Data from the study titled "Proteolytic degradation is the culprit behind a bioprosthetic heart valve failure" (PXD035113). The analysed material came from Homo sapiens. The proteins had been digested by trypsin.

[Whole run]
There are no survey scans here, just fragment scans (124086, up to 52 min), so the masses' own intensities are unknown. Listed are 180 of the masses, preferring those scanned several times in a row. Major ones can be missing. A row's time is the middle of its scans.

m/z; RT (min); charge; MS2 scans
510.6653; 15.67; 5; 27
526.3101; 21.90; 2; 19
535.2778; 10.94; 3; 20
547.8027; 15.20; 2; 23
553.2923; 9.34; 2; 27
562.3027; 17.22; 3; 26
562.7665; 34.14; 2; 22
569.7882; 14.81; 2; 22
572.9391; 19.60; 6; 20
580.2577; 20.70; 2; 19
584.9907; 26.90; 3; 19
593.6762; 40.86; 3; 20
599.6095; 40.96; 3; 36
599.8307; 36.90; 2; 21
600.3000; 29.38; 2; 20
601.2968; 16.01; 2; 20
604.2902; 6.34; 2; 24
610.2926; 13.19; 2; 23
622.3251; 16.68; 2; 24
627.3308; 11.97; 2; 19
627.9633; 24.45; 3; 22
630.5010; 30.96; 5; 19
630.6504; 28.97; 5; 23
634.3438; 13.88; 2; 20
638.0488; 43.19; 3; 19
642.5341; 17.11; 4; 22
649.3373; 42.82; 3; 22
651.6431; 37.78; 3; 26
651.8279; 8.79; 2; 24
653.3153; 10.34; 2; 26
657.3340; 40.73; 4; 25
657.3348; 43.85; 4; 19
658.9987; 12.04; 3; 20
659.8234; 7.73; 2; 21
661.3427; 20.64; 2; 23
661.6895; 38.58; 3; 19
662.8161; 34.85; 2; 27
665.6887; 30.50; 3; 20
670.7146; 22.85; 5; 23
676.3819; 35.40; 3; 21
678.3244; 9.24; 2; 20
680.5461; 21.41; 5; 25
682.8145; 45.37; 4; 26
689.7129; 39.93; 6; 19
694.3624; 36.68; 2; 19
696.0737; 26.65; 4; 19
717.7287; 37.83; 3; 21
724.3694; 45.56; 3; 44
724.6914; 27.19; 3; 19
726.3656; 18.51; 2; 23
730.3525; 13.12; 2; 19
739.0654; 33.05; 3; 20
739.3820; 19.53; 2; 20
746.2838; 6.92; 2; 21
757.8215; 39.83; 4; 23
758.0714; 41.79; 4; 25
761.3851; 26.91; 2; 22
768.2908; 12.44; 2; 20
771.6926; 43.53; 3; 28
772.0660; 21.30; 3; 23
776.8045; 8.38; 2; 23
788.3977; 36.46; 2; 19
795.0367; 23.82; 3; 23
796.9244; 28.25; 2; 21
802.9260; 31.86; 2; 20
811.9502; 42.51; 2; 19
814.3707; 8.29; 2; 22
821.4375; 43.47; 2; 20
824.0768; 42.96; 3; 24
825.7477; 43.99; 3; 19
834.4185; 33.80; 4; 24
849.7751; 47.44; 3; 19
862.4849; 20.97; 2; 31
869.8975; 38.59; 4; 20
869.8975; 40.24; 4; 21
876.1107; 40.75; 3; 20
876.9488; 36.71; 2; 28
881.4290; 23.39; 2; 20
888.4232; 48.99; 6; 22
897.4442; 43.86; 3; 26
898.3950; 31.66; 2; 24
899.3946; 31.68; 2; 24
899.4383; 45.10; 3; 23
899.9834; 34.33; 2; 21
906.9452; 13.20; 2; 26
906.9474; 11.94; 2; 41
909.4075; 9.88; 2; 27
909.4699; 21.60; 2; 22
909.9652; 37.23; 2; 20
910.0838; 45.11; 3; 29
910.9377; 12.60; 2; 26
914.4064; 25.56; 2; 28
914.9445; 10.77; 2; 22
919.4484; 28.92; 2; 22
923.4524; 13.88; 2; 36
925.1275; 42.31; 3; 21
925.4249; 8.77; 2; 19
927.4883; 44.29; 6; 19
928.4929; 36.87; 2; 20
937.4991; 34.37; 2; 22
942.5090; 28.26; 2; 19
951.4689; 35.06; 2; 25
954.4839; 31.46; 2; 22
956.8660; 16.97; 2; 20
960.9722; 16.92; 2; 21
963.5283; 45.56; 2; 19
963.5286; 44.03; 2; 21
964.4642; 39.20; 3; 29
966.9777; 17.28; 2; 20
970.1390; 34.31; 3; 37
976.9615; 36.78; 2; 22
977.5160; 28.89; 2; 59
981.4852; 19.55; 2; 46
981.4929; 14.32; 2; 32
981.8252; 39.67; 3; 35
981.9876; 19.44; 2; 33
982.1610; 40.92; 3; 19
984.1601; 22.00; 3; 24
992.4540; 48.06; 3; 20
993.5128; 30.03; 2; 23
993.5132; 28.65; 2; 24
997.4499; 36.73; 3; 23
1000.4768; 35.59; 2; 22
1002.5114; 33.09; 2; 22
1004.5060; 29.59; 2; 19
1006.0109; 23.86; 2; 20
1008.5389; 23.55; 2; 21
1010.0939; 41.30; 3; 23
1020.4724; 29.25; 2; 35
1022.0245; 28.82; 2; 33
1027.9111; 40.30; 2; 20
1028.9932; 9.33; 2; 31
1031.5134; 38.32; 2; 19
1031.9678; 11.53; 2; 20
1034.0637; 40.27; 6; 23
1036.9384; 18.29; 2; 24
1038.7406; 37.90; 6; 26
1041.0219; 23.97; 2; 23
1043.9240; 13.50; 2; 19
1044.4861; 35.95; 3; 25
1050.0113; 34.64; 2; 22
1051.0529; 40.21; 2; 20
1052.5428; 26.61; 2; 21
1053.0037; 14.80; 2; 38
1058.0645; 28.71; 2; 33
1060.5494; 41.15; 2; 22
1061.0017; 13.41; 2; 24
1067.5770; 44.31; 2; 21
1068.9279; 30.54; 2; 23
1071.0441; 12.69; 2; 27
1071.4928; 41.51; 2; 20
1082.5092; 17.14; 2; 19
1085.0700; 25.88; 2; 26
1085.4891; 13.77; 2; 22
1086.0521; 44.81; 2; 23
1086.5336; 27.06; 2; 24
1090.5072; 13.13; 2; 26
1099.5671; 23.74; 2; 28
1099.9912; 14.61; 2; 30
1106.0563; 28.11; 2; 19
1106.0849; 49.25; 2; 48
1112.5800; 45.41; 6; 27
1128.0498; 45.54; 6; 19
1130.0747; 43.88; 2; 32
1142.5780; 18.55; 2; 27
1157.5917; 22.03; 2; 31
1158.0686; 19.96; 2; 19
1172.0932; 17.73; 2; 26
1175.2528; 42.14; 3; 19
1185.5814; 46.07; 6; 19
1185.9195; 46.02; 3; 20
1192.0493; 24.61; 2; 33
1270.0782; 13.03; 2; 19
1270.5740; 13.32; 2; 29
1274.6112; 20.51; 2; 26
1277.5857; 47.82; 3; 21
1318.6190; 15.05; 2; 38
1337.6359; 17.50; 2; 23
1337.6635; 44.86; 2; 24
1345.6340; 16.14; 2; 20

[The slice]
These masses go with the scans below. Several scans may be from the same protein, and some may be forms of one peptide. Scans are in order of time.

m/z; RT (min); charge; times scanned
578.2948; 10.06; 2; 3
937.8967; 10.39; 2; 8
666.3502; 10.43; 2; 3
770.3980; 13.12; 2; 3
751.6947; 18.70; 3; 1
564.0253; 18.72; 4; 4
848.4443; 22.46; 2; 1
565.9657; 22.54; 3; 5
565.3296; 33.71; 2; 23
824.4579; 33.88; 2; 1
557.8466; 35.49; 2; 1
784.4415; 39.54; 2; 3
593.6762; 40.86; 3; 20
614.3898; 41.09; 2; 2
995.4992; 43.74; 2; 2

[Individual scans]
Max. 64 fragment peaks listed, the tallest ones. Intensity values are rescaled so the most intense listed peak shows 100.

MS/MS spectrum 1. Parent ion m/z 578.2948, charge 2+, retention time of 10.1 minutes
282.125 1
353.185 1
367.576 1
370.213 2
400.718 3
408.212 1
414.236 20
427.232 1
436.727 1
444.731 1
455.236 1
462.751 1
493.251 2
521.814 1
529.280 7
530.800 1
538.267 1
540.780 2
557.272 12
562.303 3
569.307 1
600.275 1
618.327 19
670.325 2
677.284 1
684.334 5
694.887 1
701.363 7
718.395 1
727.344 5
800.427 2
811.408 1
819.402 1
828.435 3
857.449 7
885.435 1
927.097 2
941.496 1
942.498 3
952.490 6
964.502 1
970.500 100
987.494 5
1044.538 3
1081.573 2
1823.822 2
Annotated peaks:
701.36	y7+
800.43	y8+
400.72	y8++
857.45	y9+
970.50	y10+
684.33	y7-NH3+
Proposed peptide: GQP[Oxidation]GVPGVP[Oxidation]GMK [very weak, 20%] or GQP[Oxidation]GVP[Oxidation]GVPGMK [very weak, 15%]
These differ only in where the modification sits.

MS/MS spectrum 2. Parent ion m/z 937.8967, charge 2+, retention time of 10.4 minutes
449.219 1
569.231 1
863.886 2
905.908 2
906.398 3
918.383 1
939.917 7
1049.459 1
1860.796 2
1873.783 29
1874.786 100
Annotated peaks:
449.22	y4+
1049.46	y9+
569.23	b5+
1874.79	precursor+
Proposed peptide: HSQTDQEPM[Oxidation]C[Carbamidomethyl]PVGMNK [weak, 60%]

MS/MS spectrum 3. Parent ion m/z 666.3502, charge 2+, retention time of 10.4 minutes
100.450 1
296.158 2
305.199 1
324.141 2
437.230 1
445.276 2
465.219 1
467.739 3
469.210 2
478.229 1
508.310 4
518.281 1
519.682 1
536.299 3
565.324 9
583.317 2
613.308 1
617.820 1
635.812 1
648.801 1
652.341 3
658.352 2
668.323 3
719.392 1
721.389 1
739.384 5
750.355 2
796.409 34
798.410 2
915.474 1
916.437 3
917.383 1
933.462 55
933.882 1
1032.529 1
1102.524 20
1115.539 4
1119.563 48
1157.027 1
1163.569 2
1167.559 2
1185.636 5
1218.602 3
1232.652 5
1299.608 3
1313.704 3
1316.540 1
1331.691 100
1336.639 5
Annotated peaks:
565.32	y5+
652.34	y6+
739.38	y7+
796.41	y8+
933.46	y9+
1119.56	y10+
1232.65	y11+
536.30	b4+
916.44	y9-NH3+
1102.52	y10-NH3+
518.28	b4-H2O+
437.23	internal-IWH
Proposed peptide: VIWHGSSPHGVR [very strong, 99%]

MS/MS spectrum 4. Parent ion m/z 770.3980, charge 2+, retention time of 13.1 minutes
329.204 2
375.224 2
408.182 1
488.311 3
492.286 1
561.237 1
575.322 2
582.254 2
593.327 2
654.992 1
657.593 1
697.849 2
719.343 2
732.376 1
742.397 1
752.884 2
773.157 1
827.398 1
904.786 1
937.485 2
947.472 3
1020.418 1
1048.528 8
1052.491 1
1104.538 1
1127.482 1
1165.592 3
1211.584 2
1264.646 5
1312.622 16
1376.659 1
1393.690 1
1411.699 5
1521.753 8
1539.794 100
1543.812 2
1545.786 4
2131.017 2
Annotated peaks:
375.22	y3+
488.31	y4+
732.38	y6+
947.47	y8+
1048.53	y9+
1211.58	y10+
1312.62	y11+
1411.70	y12+
492.29	b4+
593.33	b5+
1052.49	b9+
1165.59	b10+
1264.65	b11+
1393.69	b12+
697.85	y12-NH3++
575.32	b5-H2O+
1376.66	b12-NH3+
1539.79	precursor+
Proposed peptide: KVTYTSQEDLVEK [very strong, 99%]

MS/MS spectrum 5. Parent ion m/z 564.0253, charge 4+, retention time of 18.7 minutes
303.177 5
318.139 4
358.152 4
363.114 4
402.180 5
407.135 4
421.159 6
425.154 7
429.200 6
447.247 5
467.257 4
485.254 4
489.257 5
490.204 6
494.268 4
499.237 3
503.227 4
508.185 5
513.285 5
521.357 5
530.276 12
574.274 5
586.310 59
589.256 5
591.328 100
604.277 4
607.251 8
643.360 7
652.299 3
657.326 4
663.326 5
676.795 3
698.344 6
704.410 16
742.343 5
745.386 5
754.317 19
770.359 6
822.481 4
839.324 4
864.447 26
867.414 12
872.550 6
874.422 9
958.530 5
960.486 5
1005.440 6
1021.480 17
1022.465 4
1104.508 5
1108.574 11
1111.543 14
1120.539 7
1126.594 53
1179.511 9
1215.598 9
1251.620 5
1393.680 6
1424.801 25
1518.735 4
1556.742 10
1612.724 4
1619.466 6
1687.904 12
Annotated peaks:
303.18	y2+
489.26	y3+
586.31	y4+
1021.48	y7+
1120.54	y8+
530.28	b4+
643.36	b5+
1005.44	b8+
503.23	b8++
770.36	b12++
1215.60	b10-NH3+
402.18	internal-YTH
Proposed peptide: KYTHLSC[Carbamidomethyl]DKVFC[Carbamidomethyl]QPWQR [very strong, 99%]

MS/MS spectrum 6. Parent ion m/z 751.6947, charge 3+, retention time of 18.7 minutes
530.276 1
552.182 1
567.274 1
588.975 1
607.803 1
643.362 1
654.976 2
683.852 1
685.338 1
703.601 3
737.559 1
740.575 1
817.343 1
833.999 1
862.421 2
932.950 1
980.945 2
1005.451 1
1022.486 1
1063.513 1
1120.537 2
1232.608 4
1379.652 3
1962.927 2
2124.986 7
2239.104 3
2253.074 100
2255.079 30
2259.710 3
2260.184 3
Same neutral mass as scan 5, in a different charge state and at about the same time. Shared peaks include scan 5's b4+, b5+, b8+ and y8+.
Annotated peaks:
1120.54	y8+
862.42	y13++
2124.99	y16+
530.28	b4+
643.36	b5+
1005.45	b8+
567.27	b9++
1232.61	b10+
1379.65	b11+
607.80	b10-H2O++
2253.07	precursor+
Proposed peptide: KYTHLSC[Carbamidomethyl]DKVFC[Carbamidomethyl]QPWQR [strong, 90%]

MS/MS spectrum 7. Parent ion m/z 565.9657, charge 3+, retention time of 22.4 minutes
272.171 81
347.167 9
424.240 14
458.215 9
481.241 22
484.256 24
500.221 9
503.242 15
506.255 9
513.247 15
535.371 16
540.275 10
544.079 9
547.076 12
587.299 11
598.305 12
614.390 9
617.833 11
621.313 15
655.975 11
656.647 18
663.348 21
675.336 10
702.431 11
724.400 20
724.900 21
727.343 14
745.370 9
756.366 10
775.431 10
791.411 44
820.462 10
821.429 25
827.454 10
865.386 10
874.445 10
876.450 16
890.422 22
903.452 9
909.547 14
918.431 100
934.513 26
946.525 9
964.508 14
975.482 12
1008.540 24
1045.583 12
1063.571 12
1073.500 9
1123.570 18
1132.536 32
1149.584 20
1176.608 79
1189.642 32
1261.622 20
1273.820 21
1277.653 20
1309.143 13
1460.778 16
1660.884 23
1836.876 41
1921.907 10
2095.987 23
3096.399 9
Annotated peaks:
272.17	y2+
484.26	y4+
621.31	y5+
821.43	y7+
934.51	y8+
724.40	y13++
506.26	b5+
587.30	y10-NH3++
598.31	b11-NH3++
724.90	y13++ isotope
Proposed peptide: FTGSLQQLTVHPDPR [very strong, 99%]

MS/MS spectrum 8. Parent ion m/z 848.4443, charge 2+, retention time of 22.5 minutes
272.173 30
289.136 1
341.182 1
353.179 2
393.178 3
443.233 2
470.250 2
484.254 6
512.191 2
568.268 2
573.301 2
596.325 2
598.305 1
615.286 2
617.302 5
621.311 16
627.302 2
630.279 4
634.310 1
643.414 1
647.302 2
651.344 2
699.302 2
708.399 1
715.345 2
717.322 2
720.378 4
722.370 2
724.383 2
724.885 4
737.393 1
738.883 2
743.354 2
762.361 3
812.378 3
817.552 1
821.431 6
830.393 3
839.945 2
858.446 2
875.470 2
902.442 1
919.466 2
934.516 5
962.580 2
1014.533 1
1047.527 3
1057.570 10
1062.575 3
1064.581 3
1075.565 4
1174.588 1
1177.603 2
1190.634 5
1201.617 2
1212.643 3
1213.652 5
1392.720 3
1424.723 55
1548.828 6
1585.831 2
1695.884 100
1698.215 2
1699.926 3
The same neutral mass as scan 7, at another charge and at about the same time. Recurring here: that scan's y2+, y4+, y5+, y7+, y8+ and y13++.
Annotated peaks:
272.17	y2+
484.25	y4+
621.31	y5+
720.38	y6+
821.43	y7+
934.52	y8+
1062.58	y9+
1190.63	y10+
724.38	y13++
1548.83	y14+
393.18	b4+
875.47	b8+
1212.64	b11+
1424.72	b13+
617.30	b6-NH3+
858.45	b8-NH3+
1057.57	b10-H2O+
598.31	b11-NH3++
1695.88	precursor+
Proposed peptide: FTGSLQQLTVHPDPR [very strong, 99%]

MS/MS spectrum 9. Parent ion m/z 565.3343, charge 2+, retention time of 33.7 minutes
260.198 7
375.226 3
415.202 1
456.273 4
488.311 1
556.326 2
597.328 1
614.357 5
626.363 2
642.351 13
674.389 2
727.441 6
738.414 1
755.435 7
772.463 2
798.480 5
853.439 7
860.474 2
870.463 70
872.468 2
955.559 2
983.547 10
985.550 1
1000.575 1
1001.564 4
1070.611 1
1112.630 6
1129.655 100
Annotated peaks:
260.20	y2+
375.23	y3+
488.31	y4+
674.39	y5+
860.47	y6+
456.27	b3+
642.35	b4+
755.44	b5+
870.46	b6+
983.55	b7+
738.41	b5-NH3+
853.44	b6-NH3+
614.36	a4+
727.44	a5+
955.56	a7+
556.33	precursor-H2O++
1129.66	precursor+
415.20	internal-WLD
Proposed peptide: RLWWLDLK [strong, 90%]

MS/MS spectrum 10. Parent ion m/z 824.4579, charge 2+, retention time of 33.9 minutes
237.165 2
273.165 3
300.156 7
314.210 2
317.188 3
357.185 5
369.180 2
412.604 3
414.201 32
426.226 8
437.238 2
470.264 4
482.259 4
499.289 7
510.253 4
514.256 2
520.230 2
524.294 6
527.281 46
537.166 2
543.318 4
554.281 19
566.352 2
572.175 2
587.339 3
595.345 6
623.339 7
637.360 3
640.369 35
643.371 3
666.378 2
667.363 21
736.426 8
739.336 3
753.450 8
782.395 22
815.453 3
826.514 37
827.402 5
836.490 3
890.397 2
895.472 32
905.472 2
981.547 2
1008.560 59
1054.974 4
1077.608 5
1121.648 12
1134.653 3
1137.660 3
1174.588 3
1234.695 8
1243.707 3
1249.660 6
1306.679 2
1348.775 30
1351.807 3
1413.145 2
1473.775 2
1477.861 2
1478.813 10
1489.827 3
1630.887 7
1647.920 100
Annotated peaks:
426.23	y3+
554.28	y4+
667.36	y5+
782.40	y6+
895.47	y7+
1008.56	y8+
1121.65	y9+
1348.78	y11+
300.16	b2+
414.20	b3+
527.28	b4+
640.37	b5+
753.45	b6+
981.55	b8+
666.38	y11-NH3++
510.25	b4-NH3+
623.34	b5-NH3+
736.43	b6-NH3+
1077.61	b9-NH3+
499.29	a4+
815.45	precursor-H2O++
1647.92	precursor+
470.26	internal-ENLL
Proposed peptide: [Carbamidomethyl]-LENLLLLDLQHNR [very weak, 20%] or LE[Carbamidomethyl]NLLLLDLQHNR [very weak, 15%]
These differ only in where the modification sits.

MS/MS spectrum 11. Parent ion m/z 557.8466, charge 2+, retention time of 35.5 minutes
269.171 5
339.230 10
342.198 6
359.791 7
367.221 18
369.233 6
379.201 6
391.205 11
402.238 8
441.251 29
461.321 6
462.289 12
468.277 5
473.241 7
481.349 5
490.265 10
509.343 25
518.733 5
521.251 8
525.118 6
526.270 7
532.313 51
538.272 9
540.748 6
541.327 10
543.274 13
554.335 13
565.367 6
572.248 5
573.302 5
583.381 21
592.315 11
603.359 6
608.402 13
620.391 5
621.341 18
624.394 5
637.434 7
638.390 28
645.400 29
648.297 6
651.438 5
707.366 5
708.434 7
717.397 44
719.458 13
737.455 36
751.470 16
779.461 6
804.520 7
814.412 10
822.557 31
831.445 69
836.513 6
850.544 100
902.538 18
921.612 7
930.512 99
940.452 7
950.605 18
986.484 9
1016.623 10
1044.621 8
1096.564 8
Annotated peaks:
532.31	y5+
645.40	y6+
902.54	y8+
342.20	b3+
583.38	b5+
737.46	b7+
369.23	b7++
850.54	b8+
565.37	b5-H2O+
719.46	b7-H2O+
Proposed peptide: VLEKLPGLVF [very strong, 99%]

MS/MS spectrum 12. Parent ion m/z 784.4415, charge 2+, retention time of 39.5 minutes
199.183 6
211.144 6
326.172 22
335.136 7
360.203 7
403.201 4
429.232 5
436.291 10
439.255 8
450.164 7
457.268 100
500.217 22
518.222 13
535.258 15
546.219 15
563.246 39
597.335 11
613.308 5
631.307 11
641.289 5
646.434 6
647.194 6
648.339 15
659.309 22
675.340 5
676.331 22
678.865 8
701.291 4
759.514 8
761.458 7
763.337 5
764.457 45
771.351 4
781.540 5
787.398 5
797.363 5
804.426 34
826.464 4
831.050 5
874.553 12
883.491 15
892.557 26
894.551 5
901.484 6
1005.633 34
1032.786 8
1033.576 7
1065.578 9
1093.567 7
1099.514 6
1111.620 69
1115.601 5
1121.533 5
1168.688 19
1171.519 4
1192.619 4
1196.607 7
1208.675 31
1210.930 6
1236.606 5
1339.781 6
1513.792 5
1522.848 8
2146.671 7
Annotated peaks:
457.27	y4+
764.46	y7+
892.56	y8+
1005.63	y9+
1168.69	y10+
1339.78	y12+
563.25	b5+
676.33	b6+
804.43	b7+
901.48	b8+
1111.62	b10+
1208.68	b11+
439.26	y4-H2O+
874.55	y8-H2O+
546.22	b5-NH3+
659.31	b6-NH3+
787.40	b7-NH3+
648.34	a6+
211.14	internal-PI
326.17	internal-PLD
335.14	internal-GNY
436.29	internal-LKPP
450.16	internal-DGNY
Proposed peptide: LDGNYLKPPIPLDL [very strong, 99%]

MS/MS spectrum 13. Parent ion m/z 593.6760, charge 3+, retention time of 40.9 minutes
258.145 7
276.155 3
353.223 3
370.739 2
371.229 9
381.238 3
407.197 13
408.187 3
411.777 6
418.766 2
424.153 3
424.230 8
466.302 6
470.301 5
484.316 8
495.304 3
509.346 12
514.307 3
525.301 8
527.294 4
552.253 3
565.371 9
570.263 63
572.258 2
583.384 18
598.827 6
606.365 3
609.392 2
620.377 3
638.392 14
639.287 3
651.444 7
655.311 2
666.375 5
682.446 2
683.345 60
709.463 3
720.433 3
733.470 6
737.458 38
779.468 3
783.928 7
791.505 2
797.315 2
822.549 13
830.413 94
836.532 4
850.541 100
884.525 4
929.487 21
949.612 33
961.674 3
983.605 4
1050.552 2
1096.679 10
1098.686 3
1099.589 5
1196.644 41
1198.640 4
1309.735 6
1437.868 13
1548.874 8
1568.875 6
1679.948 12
Against scan 11, this peptide measures about 664.33 Da heavier. The peaks in common include scan 11's b5+, b7+ and b8+. Shifted by that mass: that scan's y5+ to 1196.64 (y10+ here), y6+ to 1309.74 (y11+ here).
Annotated peaks:
276.16	y2+
407.20	y3+
570.26	y4+
683.35	y5+
830.41	y6+
929.49	y7+
1099.59	y9+
1196.64	y10+
598.83	y10++
1309.74	y11+
783.93	y13++
1679.95	y14+
470.30	b4+
583.38	b5+
737.46	b7+
850.54	b8+
949.61	b9+
1096.68	b10+
258.15	y2-H2O+
552.25	y4-H2O+
565.37	b5-H2O+
720.43	b7-NH3+
466.30	b9-H2O++
709.46	a7+
822.55	a8+
371.23	internal-LEK
424.15	internal-YME
484.32	internal-LEKL
514.31	internal-PGLVF
Proposed peptide: VLEKLPGLVFLYMEK [very strong, 99%]

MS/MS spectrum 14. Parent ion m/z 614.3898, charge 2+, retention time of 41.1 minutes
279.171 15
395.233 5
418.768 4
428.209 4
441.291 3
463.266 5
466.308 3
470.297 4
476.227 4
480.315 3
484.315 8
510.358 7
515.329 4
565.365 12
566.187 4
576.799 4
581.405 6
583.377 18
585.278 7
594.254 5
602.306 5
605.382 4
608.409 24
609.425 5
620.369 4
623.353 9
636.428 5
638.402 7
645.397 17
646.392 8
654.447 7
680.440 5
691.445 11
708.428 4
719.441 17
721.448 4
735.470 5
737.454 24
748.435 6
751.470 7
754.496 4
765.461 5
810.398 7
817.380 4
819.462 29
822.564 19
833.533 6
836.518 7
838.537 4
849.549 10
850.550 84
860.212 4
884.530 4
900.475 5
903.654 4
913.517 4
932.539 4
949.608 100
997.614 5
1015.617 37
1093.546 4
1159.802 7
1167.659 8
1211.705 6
Compared with scan 11, this peptide measures about 113.09 Da heavier. The peaks in common include that scan's b5+, b7+ and b8+. Shifted by that mass: that scan's y5+ to 645.40 (y6+ here), y8+ to 1015.62 (y9+ here).
Annotated peaks:
279.17	y2+
645.40	y6+
1015.62	y9+
470.30	b4+
583.38	b5+
680.44	b6+
737.45	b7+
850.55	b8+
949.61	b9+
997.61	y9-H2O+
565.37	b5-H2O+
719.44	b7-H2O+
466.31	b9-H2O++
605.38	precursor-H2O++
484.32	internal-LEKL
Proposed peptide: VLEKLPGLVFL [very strong, 99%]

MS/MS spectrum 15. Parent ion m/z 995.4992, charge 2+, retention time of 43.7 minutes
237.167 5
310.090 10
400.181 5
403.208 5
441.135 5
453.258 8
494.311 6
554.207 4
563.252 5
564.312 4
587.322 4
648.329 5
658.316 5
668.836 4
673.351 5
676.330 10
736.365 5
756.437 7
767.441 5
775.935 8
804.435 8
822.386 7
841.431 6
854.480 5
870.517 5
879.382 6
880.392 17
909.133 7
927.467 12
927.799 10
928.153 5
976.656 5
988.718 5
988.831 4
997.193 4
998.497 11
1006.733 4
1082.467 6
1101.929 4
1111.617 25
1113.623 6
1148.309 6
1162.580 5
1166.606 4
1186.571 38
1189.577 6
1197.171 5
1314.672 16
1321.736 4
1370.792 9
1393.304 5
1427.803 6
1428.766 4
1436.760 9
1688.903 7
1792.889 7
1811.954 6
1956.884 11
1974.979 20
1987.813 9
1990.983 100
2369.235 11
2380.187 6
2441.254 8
Against scan 12, this peptide measures about 422.12 Da heavier. The peaks in common include scan 12's b5+, b6+, b7+ and b10+. Moved by the same mass: scan 12's y4+ to 879.38 (y7+ here), y7+ to 1186.57 (y10+ here), y8+ to 1314.67 (y11+ here).
Annotated peaks:
310.09	y2+
441.14	y3+
554.21	y4+
879.38	y7+
1186.57	y10+
1314.67	y11+
400.18	b4+
563.25	b5+
676.33	b6+
804.44	b7+
1111.62	b10+
1321.74	b12+
1436.76	b13+
1811.95	b16+
658.32	b6-H2O+
Proposed peptide: LDGNYLKPPIPLDLMMC[Carbamidomethyl] [very strong, 99%]

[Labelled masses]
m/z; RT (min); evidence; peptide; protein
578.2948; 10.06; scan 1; GQP[Oxidation]GVPGVP[Oxidation]GMK (only a guess); COL4A2, if the peptide is right
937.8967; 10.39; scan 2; HSQTDQEPM[Oxidation]C[Carbamidomethyl]PVGMNK (uncertain); COL4A2, if the peptide is right
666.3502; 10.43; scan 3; VIWHGSSPHGVR; COL15A1
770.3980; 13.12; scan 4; KVTYTSQEDLVEK; CFI
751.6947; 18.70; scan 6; KYTHLSC[Carbamidomethyl]DKVFC[Carbamidomethyl]QPWQR; CFI
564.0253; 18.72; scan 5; KYTHLSC[Carbamidomethyl]DKVFC[Carbamidomethyl]QPWQR; CFI
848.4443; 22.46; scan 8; FTGSLQQLTVHPDPR; COL15A1
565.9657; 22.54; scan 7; FTGSLQQLTVHPDPR; COL15A1
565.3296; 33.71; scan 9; RLWWLDLK; HPX
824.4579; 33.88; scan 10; [Carbamidomethyl]-LENLLLLDLQHNR (only a guess); PRELP, if the peptide is right
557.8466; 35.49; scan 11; VLEKLPGLVF; PRELP
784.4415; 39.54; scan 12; LDGNYLKPPIPLDL; PRELP
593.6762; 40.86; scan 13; VLEKLPGLVFLYMEK; PRELP
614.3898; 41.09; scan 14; VLEKLPGLVFL; PRELP
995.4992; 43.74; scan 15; LDGNYLKPPIPLDLMMC[Carbamidomethyl]; PRELP

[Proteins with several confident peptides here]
- Scans 3, 7 and 8: 2 peptides of Collagen alpha-1(XV) chain (COL15A1, P39059). These scans cover residues 215-229 and 1322-1333 of its 1388 residues.
- Scans 4, 5 and 6: 2 peptides of Complement factor I (CFI, P05156). These scans cover residues 19-31 and 37-53 of its 583 residues.
- Scans 11, 12, 13, 14 and 15: 5 peptides of Prolargin (PRELP, P51888). These scans cover residues 145-159 and 357-373 of its 382 residues. Scan 10 may belong here too.